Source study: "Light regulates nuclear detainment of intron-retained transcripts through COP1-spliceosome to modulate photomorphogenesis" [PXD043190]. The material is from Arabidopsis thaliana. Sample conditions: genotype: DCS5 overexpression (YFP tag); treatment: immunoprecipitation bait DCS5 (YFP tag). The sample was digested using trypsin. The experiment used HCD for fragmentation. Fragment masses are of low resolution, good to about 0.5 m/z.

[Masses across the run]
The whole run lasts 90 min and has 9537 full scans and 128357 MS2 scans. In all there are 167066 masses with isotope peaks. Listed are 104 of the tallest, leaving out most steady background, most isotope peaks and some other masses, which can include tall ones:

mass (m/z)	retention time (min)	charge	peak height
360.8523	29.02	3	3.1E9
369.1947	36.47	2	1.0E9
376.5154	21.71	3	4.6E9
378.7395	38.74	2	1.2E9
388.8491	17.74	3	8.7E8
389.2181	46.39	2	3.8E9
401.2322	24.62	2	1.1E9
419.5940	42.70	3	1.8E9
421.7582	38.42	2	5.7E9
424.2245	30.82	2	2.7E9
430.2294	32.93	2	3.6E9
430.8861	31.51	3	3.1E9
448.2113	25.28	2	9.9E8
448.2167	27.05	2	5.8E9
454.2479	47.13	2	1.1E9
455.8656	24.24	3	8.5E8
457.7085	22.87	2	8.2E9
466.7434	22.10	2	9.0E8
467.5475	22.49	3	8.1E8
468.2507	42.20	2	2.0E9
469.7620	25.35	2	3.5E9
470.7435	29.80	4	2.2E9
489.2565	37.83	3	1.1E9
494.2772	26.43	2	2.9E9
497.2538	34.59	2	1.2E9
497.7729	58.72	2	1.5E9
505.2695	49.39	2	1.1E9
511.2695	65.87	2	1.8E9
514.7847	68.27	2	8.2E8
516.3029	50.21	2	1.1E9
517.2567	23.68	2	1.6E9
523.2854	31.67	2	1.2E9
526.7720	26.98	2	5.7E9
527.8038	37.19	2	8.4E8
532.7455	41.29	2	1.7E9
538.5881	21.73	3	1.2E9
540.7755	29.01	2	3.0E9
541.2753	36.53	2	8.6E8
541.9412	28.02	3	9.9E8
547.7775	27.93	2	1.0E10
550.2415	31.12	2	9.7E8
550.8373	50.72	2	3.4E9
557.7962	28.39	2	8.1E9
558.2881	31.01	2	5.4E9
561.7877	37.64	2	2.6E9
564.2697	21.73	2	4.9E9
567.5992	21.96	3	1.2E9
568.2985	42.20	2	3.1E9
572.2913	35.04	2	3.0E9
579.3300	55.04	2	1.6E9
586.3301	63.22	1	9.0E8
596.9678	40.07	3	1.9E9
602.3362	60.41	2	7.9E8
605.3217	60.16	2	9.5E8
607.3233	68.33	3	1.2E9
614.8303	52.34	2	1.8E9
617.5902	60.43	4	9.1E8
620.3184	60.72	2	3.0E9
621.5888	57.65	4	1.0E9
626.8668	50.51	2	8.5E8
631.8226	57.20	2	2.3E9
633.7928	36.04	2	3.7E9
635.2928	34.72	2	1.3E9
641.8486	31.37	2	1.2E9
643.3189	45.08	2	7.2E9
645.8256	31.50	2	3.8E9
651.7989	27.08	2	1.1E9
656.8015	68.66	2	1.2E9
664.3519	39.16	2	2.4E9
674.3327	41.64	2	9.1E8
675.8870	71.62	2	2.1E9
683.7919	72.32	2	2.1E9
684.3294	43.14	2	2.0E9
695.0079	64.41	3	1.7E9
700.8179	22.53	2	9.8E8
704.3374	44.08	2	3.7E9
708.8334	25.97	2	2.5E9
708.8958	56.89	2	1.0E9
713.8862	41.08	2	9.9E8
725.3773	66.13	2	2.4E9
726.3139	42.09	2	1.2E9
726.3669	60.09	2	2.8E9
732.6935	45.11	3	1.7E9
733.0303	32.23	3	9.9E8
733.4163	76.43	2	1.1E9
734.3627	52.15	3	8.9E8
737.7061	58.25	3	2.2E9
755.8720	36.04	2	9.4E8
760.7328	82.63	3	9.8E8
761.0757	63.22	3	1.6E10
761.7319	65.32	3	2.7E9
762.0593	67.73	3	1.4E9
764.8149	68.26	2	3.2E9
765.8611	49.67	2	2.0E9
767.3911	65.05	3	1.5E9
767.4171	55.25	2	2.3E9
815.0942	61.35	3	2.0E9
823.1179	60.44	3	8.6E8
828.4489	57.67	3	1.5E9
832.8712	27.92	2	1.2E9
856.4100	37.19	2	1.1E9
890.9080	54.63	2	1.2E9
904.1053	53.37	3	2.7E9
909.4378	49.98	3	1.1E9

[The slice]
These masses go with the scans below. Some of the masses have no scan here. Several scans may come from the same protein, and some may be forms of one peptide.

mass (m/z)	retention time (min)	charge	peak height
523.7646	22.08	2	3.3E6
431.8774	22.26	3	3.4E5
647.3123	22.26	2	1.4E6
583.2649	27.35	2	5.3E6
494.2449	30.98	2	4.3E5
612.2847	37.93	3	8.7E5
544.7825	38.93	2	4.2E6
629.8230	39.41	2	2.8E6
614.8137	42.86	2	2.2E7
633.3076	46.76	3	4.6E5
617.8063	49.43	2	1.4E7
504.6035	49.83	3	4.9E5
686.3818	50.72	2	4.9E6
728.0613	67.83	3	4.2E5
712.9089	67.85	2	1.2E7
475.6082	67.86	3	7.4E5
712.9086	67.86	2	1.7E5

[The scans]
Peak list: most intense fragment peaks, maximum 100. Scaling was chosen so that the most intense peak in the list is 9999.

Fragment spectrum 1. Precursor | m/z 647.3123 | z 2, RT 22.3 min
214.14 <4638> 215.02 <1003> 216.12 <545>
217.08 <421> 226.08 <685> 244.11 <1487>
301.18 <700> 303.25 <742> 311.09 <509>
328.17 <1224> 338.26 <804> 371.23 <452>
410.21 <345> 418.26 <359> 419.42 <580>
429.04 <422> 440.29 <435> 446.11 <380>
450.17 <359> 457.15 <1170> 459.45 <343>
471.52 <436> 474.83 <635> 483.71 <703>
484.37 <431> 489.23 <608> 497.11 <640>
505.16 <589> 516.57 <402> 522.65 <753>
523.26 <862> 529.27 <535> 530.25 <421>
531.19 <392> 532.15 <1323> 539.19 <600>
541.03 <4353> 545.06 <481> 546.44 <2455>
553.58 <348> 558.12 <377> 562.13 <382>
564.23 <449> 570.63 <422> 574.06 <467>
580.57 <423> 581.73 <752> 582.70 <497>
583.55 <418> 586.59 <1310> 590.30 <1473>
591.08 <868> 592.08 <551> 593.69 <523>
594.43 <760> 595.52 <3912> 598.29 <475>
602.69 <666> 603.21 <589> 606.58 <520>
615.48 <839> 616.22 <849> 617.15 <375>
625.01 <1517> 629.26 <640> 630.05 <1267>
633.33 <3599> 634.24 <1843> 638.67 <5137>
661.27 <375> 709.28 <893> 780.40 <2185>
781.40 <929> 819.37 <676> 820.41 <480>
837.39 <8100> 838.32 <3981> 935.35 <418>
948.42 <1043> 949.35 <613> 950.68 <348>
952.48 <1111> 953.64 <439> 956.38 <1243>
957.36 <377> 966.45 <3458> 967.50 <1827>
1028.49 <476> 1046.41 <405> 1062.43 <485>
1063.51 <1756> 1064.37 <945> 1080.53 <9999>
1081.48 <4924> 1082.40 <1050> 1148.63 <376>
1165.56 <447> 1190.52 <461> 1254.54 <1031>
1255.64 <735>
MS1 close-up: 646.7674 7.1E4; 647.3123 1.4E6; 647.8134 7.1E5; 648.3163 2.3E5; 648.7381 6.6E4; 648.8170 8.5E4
What each peak is: 303.25 is y2 +RK; 489.23 is y4 +GE; 546.44 is y5 +G; 633.33 is y6 +S; 780.40 is y7 +F; 837.39 is y8 +G; 966.45 is y9 +E; 483.71 is y9²⁺; 1080.53 is y10 +N; 541.03 is y10²⁺; 590.30 is y11²⁺ +V; 214.14 is b2 +NV; 328.17 is b3 +N; 457.15 is b4 +E; 661.27 is b6 +GF; 529.27 is y5-NH3; 616.22 is y6-NH3; 819.37 is y8-H2O; 948.42 is y9-H2O; 1062.43 is y10-H2O; 1063.51 is y10-NH3; 311.09 is b3-NH3; 440.29 is b4-NH3; 497.11 is b5-NH3; 638.67 is precursor-H2O²⁺; 617.15 is y6-NH3 isotope; 634.24 is y6 isotope; 781.40 is y7 isotope; 838.32 is y8 isotope; 967.50 is y9 isotope; 1064.37 is y10-NH3 isotope; 1081.48 is y10 isotope
Assignment: NVNEGFSGGERK
Confidence: almost certain, 99%

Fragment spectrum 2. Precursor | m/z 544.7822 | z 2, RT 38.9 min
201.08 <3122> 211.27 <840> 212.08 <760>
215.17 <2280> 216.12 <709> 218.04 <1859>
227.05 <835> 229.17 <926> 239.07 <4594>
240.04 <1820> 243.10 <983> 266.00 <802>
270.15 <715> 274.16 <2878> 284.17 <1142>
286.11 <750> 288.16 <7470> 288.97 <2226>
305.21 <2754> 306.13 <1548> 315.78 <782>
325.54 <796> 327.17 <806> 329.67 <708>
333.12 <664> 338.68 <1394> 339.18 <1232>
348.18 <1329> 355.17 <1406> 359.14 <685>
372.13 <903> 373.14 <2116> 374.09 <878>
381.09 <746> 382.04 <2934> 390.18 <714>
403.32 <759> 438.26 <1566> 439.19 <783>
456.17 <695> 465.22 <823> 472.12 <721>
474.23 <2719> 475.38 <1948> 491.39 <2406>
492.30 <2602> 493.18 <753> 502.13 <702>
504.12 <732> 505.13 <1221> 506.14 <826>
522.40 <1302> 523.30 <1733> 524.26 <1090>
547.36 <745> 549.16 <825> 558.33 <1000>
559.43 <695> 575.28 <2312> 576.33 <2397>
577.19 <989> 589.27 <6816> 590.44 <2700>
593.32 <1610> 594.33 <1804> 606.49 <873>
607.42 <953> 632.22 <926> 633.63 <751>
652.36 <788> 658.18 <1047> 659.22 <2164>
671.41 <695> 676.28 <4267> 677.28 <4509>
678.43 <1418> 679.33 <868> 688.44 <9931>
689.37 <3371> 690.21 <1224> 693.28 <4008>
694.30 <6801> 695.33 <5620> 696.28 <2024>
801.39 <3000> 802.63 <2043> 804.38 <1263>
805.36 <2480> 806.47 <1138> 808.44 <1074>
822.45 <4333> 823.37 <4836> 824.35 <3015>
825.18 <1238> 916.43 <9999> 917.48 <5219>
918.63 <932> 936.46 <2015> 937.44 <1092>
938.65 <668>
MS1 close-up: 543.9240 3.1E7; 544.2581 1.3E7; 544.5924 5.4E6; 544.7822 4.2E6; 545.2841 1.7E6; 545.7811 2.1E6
What each peak is: 274.16 is y2 +VR; 403.32 is y3 +E; 474.23 is y4 +A; 589.27 is y5 +D; 688.44 is y6 +V; 801.39 is y7 +I; 916.43 is y8 +D; 288.16 is b3 +TAD; 456.17 is y4-H2O; 270.15 is b3-H2O; 373.14 is a4; 590.44 is y5 isotope; 689.37 is y6 isotope; 917.48 is y8 isotope
Assignment: TADIVDAEVR
Confidence: almost certain, 99%

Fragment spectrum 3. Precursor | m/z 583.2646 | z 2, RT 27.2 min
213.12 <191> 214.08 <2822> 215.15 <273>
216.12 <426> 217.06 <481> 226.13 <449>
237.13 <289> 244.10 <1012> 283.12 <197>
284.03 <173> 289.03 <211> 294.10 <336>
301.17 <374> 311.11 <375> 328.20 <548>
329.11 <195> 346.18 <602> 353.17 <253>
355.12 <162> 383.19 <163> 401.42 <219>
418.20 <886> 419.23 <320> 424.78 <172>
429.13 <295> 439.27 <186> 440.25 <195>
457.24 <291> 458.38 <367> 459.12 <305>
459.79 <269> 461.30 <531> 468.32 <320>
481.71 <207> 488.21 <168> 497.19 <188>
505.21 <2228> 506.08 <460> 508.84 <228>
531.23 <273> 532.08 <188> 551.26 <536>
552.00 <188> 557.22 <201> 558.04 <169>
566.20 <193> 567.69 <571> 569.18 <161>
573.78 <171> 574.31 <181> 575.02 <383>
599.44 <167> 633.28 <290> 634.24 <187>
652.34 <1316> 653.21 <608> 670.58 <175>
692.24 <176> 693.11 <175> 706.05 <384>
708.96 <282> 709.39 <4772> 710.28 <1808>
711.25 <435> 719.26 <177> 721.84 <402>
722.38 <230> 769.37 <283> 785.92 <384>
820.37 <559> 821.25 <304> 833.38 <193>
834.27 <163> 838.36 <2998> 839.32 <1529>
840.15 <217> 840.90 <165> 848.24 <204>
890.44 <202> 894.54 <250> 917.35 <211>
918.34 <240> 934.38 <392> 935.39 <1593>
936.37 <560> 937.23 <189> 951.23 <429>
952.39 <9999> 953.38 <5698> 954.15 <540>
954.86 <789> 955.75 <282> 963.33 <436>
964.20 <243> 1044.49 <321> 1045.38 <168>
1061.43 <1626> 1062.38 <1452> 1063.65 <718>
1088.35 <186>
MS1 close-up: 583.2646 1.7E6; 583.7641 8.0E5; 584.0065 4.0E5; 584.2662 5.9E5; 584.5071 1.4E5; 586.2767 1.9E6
Compared with scan 1, the neutral mass is about 128.10 Da lighter. The peaks in common include that scan's b2, b3 and b4. Moved by the same mass: scan 1's y5 to 418.20 (y4 here), y6 to 505.21 (y5 here), y7 to 652.34 (y6 here), y8 to 709.39 (y7 here), y9 to 838.36 (y8 here).
What each peak is: 418.20 is y4; 505.21 is y5 +S; 652.34 is y6 +F; 709.39 is y7 +G; 838.36 is y8 +E; 952.39 is y9 +N; 214.08 is b2 +NV; 328.20 is b3 +N; 457.24 is b4 +E; 244.10 is y5-H2O²⁺; 820.37 is y8-H2O; 934.38 is y9-H2O; 935.39 is y9-NH3; 311.11 is b3-NH3; 429.13 is a4; 633.28 is a6; 419.23 is y4 isotope; 506.08 is y5 isotope; 653.21 is y6 isotope; 710.28 is y7 isotope; 839.32 is y8 isotope; 936.37 is y9-NH3 isotope; 953.38 is y9 isotope
Assignment: NVNEGFSGGER
Confidence: almost certain, 99%

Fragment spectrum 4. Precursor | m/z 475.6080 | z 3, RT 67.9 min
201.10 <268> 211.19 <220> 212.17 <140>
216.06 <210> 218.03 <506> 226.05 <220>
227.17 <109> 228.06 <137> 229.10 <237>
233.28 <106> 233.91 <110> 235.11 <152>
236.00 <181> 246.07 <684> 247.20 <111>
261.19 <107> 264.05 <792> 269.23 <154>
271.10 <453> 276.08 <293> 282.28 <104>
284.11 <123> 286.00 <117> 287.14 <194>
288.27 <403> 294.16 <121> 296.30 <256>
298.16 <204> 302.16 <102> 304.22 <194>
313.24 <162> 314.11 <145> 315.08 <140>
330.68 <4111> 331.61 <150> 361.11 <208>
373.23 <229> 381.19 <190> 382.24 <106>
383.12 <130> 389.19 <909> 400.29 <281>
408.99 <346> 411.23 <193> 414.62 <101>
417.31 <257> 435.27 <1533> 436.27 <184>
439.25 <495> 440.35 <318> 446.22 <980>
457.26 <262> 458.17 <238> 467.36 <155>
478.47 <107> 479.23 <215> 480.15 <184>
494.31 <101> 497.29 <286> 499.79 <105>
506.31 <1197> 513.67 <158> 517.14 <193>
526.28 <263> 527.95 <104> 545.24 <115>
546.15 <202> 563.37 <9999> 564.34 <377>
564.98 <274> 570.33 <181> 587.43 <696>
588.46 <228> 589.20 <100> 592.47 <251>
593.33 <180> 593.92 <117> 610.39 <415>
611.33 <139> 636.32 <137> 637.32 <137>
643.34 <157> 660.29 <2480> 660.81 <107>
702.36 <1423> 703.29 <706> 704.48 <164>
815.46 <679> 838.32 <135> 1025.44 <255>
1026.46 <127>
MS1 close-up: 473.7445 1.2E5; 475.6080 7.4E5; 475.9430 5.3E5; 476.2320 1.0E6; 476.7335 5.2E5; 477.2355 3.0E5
What each peak is: 417.31 is y3 +IER; 587.43 is y5 +IG; 702.36 is y6 +D; 815.46 is y7 +L; 497.29 is b5; 610.39 is b6 +L; 457.26 is y4-NH3; 479.23 is b5-H2O; 588.46 is y5 isotope; 611.33 is b6 isotope; 703.29 is y6 isotope
Assignment: AIQSPLLDIGIER
Confidence: highly likely, 90%

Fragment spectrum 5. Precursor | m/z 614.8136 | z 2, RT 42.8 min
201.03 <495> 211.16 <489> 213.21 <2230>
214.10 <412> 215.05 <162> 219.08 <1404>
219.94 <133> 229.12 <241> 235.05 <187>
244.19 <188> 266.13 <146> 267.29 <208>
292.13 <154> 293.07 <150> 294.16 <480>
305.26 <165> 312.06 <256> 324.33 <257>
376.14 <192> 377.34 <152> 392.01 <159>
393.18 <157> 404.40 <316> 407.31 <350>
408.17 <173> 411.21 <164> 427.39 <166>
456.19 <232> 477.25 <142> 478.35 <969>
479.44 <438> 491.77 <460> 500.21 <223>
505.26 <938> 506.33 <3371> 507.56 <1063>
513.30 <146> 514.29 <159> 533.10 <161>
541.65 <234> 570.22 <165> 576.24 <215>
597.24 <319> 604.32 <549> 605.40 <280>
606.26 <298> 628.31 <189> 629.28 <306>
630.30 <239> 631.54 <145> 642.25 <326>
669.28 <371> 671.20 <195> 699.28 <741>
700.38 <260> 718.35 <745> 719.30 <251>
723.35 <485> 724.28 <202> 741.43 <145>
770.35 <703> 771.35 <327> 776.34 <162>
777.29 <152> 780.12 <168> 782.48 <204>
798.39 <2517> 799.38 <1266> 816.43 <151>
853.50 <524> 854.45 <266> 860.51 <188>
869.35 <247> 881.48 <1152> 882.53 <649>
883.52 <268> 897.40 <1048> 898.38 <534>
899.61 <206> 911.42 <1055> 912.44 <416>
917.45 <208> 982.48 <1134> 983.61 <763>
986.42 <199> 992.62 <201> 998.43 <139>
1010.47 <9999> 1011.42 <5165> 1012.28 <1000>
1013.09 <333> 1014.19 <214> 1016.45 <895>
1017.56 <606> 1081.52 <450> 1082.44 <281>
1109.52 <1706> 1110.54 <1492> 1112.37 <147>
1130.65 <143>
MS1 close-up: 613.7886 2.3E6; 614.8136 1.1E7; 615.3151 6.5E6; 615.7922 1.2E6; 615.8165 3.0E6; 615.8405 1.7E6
What each peak is: 219.08 is y2 +VT; 723.35 is y6; 917.45 is y8 +GH; 1016.45 is y9 +V; 213.21 is b2 +VL; 506.33 is b5 +VGH; 718.35 is b7 +PD; 881.48 is b8 +Y; 1010.47 is b9 +E; 1109.52 is b10 +V; 201.03 is y2-H2O; 294.16 is b3-H2O; 478.35 is a5; 982.48 is a9; 1081.52 is a10; 719.30 is b7 isotope; 724.28 is y6 isotope; 882.53 is b8 isotope; 1011.42 is b9 isotope; 1017.56 is y9 isotope; 1110.54 is b10 isotope
Assignment: VLVGHPDYEVT
Confidence: almost certain, 99%

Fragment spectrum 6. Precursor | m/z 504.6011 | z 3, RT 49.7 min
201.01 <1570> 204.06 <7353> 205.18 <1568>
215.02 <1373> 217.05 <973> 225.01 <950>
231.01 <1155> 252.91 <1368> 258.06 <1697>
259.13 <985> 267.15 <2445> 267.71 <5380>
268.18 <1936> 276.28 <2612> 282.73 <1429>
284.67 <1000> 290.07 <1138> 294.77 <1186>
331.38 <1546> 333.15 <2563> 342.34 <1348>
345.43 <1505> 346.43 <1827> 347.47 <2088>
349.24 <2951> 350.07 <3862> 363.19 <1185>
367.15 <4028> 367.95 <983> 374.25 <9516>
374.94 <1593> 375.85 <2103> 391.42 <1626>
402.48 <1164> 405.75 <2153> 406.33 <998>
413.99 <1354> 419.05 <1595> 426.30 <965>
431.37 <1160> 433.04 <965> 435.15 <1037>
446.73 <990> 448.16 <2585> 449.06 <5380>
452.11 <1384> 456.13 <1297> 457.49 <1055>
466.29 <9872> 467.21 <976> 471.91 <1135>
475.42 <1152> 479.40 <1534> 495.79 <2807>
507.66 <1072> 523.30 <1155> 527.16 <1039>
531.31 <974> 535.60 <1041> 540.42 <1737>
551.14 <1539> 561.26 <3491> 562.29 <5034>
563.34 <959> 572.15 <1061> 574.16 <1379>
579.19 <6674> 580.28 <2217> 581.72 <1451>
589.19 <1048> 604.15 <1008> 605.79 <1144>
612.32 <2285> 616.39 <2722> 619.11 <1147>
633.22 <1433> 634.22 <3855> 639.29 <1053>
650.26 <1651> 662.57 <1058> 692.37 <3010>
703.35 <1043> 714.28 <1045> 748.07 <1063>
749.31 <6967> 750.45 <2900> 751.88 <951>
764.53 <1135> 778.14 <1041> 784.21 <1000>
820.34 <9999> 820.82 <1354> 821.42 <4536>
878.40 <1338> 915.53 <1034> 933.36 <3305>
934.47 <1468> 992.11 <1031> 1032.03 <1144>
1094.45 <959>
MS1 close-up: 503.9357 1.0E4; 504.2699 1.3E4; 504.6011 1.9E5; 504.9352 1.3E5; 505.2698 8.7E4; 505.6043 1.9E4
What each peak is: 204.06 is y2 +GK; 374.25 is y4 +GL; 634.22 is y6 +EM; 749.31 is y7 +D; 820.34 is y8 +A; 933.36 is y9 +L; 367.15 is b3 +QTH; 466.29 is b4 +V; 579.19 is b5 +I; 878.40 is b8 +LAD; 350.07 is b3-NH3; 448.16 is b4-H2O; 562.29 is b5-NH3; 692.37 is b6 or y13²⁺; 563.34 is b5-NH3 isotope; 580.28 is b5 isotope; 750.45 is y7 isotope; 934.47 is y9 isotope
Assignment: QTHVILADEMGLGK
Confidence: almost certain, 99%

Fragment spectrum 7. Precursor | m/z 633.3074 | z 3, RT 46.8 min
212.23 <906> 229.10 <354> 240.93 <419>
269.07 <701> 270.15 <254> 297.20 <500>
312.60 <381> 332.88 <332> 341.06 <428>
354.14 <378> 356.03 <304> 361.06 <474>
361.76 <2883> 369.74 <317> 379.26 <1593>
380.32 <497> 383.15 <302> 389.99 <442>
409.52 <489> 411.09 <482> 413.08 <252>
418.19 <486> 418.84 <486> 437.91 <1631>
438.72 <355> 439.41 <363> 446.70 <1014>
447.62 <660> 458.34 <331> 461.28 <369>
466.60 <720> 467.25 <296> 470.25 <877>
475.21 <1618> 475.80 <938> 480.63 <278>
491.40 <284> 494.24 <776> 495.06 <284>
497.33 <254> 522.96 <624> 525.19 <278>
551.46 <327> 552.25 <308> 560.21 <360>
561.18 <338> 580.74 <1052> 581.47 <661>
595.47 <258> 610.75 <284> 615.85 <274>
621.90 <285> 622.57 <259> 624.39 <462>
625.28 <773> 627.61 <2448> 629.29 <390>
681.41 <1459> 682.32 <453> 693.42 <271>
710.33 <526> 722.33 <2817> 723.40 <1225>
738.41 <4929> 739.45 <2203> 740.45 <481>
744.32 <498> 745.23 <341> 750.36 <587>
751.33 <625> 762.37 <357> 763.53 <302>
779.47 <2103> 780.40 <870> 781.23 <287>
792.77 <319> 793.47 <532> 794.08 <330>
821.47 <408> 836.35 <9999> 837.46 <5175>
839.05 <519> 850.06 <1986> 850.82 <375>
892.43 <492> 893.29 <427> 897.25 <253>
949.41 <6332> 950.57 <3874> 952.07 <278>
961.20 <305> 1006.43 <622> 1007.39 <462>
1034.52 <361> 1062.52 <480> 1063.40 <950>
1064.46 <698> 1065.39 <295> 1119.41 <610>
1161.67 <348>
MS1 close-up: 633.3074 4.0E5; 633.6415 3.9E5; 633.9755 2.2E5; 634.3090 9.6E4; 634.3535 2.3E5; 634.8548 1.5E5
What each peak is: 379.26 is y3 +FGR; 494.24 is y4 +D; 625.28 is y5 +M; 722.33 is y6 +P; 361.76 is y6²⁺; 779.47 is y7 +G; 836.35 is y8 +G; 949.41 is y9 +L; 1006.43 is y10 +G; 1063.40 is y11 +G; 580.74 is y12²⁺ +P; 470.25 is b5; 624.39 is b7 +PG; 681.41 is b8 +G; 738.41 is b9 +G; 892.43 is b11 +PG; 446.70 is b11²⁺; 1062.52 is b13 +GL; 437.91 is b11-H2O²⁺; 475.21 is b12²⁺ or y9²⁺; 627.61 is precursor-H2O³⁺; 380.32 is y3 isotope; 495.06 is y4 isotope; 682.32 is b8 isotope; 723.40 is y6 isotope; 739.45 is b9 isotope; 780.40 is y7 isotope; 837.46 is y8 isotope; 950.57 is y9 isotope; 1007.39 is y10 isotope; 1064.46 is y11 isotope
Assignment: RAQGGPGGGPGGLGGPMDFGR
Confidence: almost certain, 99%

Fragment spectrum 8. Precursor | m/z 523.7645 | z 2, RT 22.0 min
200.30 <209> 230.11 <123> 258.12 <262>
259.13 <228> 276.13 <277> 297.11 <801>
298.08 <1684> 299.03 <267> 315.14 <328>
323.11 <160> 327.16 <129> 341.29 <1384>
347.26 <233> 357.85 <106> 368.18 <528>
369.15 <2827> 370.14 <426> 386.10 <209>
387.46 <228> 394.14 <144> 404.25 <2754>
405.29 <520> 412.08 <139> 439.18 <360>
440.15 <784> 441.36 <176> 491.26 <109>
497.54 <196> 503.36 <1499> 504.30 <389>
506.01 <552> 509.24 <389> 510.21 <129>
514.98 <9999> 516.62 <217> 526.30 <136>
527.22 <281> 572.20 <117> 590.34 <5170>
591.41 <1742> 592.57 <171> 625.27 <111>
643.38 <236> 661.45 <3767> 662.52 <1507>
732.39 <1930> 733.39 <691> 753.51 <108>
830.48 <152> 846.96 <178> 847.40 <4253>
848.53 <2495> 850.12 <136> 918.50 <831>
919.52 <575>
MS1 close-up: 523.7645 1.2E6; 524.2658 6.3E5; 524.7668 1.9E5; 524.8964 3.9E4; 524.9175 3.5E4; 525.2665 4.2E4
What each peak is: 276.13 is y2 +TR; 347.26 is y3 +A; 404.25 is y4 +G; 503.36 is y5 +V; 590.34 is y6 +S; 661.45 is y7 +A; 732.39 is y8 +A; 847.40 is y9 +D; 918.50 is y10 +A; 315.14 is b3 +QAD; 386.10 is b4 +A; 258.12 is y2-H2O; 297.11 is b3-H2O; 298.08 is b3-NH3; 368.18 is b4-H2O; 369.15 is b4-NH3; 439.18 is b5-H2O; 440.15 is b5-NH3; 527.22 is b6-NH3; 514.98 is precursor-H2O²⁺; 370.14 is b4-NH3 isotope; 405.29 is y4 isotope; 504.30 is y5 isotope; 591.41 is y6 isotope; 662.52 is y7 isotope; 733.39 is y8 isotope; 848.53 is y9 isotope; 919.52 is y10 isotope
Assignment: QADAASVGATR
Confidence: almost certain, 99%

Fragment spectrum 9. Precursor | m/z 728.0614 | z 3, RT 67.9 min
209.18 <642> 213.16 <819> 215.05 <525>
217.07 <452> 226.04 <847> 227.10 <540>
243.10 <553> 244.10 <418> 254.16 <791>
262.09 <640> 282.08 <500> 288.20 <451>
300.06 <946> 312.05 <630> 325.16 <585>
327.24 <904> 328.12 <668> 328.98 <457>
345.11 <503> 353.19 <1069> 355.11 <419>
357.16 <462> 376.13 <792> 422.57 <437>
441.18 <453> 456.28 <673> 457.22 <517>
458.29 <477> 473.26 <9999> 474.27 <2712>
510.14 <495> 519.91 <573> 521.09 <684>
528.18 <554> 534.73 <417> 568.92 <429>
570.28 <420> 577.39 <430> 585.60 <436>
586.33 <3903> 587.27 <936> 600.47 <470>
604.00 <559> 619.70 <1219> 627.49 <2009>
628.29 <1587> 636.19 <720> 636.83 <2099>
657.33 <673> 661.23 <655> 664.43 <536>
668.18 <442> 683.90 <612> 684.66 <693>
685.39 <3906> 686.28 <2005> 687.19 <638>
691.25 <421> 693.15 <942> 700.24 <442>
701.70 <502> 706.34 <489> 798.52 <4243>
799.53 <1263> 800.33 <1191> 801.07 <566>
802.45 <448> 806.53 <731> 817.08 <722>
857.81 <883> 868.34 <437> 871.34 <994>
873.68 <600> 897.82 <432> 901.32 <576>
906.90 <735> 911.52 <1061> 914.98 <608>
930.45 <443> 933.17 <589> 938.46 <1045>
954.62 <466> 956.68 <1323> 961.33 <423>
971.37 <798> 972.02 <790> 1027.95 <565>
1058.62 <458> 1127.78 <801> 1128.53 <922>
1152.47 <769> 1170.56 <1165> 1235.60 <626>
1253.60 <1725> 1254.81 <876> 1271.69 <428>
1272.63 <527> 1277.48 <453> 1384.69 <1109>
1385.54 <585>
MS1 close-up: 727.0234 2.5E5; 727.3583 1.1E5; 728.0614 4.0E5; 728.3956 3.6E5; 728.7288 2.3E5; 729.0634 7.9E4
What each peak is: 262.09 is y2 +DK; 376.13 is y3 +N; 473.26 is y4 +P; 586.33 is y5 +I; 685.39 is y6 +V; 798.52 is y7 +I; 911.52 is y8 +L; 806.53 is y14²⁺; 300.06 is b3 +EGL; 1170.56 is b11; 1271.69 is b12 +T; 1384.69 is b13 +L; 693.15 is b13²⁺; 353.19 is b4-H2O; 938.46 is b9-H2O; 1253.60 is b12-H2O; 627.49 is b12-H2O²⁺; 474.27 is y4 isotope; 587.27 is y5 isotope; 686.28 is y6 isotope; 799.53 is y7 isotope; 1385.54 is b13 isotope
Assignment: EGLASLRDNVDTLIVIPNDK
Confidence: almost certain, 99%

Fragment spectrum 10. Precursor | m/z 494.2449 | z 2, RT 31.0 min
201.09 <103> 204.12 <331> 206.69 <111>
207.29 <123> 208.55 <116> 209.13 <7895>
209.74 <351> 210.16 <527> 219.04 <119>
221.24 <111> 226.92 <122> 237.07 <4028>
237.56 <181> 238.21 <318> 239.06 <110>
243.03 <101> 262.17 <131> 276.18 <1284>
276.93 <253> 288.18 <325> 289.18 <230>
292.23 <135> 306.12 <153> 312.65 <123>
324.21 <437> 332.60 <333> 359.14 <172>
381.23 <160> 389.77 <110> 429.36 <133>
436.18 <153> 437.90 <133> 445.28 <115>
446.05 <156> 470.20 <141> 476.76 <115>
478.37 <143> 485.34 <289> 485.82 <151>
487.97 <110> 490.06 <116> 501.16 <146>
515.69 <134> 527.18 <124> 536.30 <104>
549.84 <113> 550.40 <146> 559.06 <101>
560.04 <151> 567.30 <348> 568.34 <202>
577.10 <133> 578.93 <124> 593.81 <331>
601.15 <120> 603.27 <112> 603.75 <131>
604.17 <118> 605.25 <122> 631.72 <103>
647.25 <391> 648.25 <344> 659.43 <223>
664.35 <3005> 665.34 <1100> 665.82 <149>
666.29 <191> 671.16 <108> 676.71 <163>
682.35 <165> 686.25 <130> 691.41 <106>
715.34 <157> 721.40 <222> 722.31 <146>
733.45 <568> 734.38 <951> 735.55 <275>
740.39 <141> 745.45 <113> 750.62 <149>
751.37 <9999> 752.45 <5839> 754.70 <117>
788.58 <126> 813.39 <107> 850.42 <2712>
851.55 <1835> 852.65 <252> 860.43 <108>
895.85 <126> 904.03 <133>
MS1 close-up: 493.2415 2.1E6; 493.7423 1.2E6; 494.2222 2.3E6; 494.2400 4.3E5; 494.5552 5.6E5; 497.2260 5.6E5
What each peak is: 567.30 is y5; 664.35 is y6 +P; 751.37 is y7 +S; 850.42 is y8 +V; 237.07 is b2 +HV; 324.21 is b3 +S; 288.18 is y2-H2O; 647.25 is y6-NH3; 733.45 is y7-H2O; 734.38 is y7-NH3; 209.13 is a2; 485.34 is precursor-H2O²⁺; 665.34 is y6 isotope; 735.55 is y7-NH3 isotope; 752.45 is y7 isotope; 851.55 is y8 isotope
Assignment: HVSPGGFMR
Confidence: almost certain, 99%

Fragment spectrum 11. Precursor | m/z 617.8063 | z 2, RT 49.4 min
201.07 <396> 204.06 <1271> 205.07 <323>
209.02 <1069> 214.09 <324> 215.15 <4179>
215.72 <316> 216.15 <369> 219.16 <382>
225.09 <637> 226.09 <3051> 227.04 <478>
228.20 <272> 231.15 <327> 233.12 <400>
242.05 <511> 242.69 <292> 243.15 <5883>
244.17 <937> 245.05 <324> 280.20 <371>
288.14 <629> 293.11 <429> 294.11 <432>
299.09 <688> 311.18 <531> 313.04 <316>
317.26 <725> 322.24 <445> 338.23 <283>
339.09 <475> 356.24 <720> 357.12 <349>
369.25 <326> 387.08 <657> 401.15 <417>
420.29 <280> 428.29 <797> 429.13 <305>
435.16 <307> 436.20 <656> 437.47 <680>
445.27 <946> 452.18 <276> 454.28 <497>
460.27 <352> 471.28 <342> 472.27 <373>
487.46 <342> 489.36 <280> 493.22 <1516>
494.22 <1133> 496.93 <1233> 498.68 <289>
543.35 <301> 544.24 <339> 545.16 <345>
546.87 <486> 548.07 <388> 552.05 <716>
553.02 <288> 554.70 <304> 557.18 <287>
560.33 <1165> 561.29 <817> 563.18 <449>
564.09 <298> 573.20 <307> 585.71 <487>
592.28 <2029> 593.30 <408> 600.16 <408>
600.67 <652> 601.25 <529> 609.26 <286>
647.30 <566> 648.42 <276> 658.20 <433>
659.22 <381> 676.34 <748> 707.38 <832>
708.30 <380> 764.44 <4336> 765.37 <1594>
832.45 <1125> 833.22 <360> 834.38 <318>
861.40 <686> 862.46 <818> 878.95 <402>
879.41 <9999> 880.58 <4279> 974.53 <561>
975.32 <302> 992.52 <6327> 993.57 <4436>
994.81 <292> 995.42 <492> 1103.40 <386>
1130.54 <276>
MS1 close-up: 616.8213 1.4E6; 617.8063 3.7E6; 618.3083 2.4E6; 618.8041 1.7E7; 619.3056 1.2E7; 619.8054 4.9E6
What each peak is: 204.06 is y2 +GK; 317.26 is y3 +L; 445.27 is y4 +Q; 560.33 is y5 +D; 707.38 is y6 +F; 764.44 is y7 +G; 879.41 is y8 +D; 992.52 is y9 +L; 496.93 is y9²⁺; 243.15 is b2 +NQ; 356.24 is b3 +L; 471.28 is b4 +D; 428.29 is y4-NH3; 861.40 is y8-H2O; 862.46 is y8-NH3; 974.53 is y9-H2O; 225.09 is b2-H2O; 226.09 is b2-NH3; 338.23 is b3-H2O; 339.09 is b3-NH3; 454.28 is b4-NH3; 215.15 is a2; 429.13 is y4-NH3 isotope; 708.30 is y6 isotope; 765.37 is y7 isotope; 880.58 is y8 isotope; 993.57 is y9 isotope
Assignment: NQLDGFDQLGK
Confidence: almost certain, 99%

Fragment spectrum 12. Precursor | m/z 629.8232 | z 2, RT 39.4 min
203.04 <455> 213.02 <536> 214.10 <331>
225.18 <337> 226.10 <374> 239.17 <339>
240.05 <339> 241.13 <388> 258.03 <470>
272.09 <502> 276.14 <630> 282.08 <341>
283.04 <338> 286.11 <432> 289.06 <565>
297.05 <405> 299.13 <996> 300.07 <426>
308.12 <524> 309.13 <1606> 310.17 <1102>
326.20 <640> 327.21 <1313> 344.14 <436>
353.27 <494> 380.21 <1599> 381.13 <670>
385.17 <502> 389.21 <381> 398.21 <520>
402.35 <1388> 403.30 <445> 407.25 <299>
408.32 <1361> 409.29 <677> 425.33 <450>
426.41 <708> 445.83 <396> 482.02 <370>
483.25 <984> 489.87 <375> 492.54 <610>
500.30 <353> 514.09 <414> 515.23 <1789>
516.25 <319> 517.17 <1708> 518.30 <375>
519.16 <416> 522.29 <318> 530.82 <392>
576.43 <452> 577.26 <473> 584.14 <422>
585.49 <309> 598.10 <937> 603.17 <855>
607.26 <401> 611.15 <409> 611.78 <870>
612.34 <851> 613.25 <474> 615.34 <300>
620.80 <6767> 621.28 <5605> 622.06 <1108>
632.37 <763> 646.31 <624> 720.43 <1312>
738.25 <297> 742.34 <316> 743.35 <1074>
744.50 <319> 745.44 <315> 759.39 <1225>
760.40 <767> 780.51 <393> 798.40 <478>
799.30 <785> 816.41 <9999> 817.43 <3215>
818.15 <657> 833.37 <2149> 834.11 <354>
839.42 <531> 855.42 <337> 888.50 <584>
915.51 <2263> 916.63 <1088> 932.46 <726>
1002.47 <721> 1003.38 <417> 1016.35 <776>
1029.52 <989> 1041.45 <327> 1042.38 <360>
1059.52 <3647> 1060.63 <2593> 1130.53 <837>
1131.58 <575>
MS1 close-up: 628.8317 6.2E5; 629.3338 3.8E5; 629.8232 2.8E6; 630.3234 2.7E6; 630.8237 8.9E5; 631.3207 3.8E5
What each peak is: 402.35 is y3 +INR; 517.17 is y4 +D; 759.39 is y6 +EI; 380.21 is y6²⁺; 816.41 is y7 +G; 915.51 is y8 +V; 1002.47 is y9 +S; 1059.52 is y10 +G; 1130.53 is y11 +A; 344.14 is b4; 272.09 is y2-NH3; 385.17 is y3-NH3; 798.40 is y7-H2O; 239.17 is b3-H2O; 326.20 is b4-H2O; 327.21 is b4-NH3; 483.25 is b6-NH3; 839.42 is b9-H2O; 612.34 is y5-H2O or b7-NH3; 620.80 is precursor-H2O²⁺; 403.30 is y3 isotope; 518.30 is y4 isotope; 760.40 is y6 isotope; 817.43 is y7 isotope; 916.63 is y8 isotope; 1003.38 is y9 isotope; 1060.63 is y10 isotope; 1131.58 is y11 isotope
Assignment: QAGSVGEIDINR
Confidence: almost certain, 99%

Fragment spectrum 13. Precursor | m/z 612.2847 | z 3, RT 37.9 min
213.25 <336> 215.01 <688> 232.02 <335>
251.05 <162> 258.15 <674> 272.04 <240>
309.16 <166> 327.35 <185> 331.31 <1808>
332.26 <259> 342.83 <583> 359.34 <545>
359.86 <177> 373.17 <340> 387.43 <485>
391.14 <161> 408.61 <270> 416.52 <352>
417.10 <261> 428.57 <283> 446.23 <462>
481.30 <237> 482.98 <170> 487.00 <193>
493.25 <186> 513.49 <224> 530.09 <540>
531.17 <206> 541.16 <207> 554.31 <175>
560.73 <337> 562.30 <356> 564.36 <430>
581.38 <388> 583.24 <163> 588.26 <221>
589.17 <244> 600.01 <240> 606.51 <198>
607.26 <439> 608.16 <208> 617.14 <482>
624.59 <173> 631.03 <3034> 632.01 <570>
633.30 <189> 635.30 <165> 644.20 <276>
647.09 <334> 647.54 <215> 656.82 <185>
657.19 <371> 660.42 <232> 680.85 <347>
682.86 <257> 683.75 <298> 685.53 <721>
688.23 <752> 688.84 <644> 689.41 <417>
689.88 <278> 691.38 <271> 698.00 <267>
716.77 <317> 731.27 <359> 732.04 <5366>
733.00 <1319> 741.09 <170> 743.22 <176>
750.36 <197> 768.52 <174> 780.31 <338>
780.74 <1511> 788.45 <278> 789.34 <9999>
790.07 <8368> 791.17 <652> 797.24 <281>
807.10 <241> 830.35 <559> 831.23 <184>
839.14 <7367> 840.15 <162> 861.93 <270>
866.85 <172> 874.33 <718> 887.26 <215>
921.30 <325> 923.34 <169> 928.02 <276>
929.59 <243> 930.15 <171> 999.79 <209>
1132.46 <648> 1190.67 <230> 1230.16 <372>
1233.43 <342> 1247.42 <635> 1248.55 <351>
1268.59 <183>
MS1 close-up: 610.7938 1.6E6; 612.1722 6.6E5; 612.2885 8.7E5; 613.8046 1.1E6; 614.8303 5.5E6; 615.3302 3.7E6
What each peak is: 232.02 is y2 +GR; 331.31 is y3 +V; 446.23 is y4 +D; 481.30 is y8²⁺; 631.03 is y11²⁺ +SLV; 732.04 is y13²⁺ +SD; 789.34 is y14²⁺ +D; 839.14 is y15²⁺ +V; 258.15 is b3 +SAV; 373.17 is b4 +D; 644.20 is b7-H2O; 780.74 is y14-H2O²⁺ or y14-NH3²⁺
Assignment: SAVDSDSLVEDRDDVGR
Confidence: almost certain, 99%

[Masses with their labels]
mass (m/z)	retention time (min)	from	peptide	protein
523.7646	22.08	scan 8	QADAASVGATR	FTSZ2-1
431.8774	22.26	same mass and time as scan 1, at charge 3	NVNEGFSGGERK	ABCI6
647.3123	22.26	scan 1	NVNEGFSGGERK	ABCI6
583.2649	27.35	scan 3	NVNEGFSGGER	ABCI6
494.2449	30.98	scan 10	HVSPGGFMR	HER2
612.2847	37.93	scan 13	SAVDSDSLVEDRDDVGR	ABCI6
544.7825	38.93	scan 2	TADIVDAEVR	FTSH1
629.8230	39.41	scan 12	QAGSVGEIDINR	HER2
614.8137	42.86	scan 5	VLVGHPDYEVT	ABCI6
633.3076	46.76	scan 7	RAQGGPGGGPGGLGGPMDFGR	FTSH1
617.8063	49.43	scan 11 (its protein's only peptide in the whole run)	NQLDGFDQLGK	RPT4B (rests on one peptide)
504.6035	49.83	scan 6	QTHVILADEMGLGK	PKL
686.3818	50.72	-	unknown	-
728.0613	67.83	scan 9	EGLASLRDNVDTLIVIPNDK	FTSZ2-1
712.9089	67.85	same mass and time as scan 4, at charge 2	AIQSPLLDIGIER	FTSZ2-1 (or a close relative)
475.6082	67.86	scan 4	AIQSPLLDIGIER	FTSZ2-1 (or a close relative)
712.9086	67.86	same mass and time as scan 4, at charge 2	AIQSPLLDIGIER	FTSZ2-1 (or a close relative)

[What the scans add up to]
- Scans 1, 3, 5 and 13: 4 peptides of ABC transporter I family member 6, chloroplastic (ABCI6, Q9CAF5). These scans cover residues 72-88, 138-148 and 233-244 of its 338 residues.
- Scans 2 and 7: 2 peptides of ATP-dependent zinc metalloprotease FTSH 1, chloroplastic (FTSH1, Q39102). These scans cover residues 226-246 and 654-663 of its 716 residues.
- Scans 4, 8 and 9: 3 peptides of Cell division protein FtsZ homolog 2-1, chloroplastic (FTSZ2-1, O82533). These scans cover residues 258-277, 353-365 and 439-449 of its 478 residues. 1 of the peptides could also come from a close relative.
- Scans 10 and 12: 2 peptides of GroES-like zinc-binding alcohol dehydrogenase family protein (HER2, F4KAS6). These scans cover residues 49-57 and 348-359 of its 427 residues.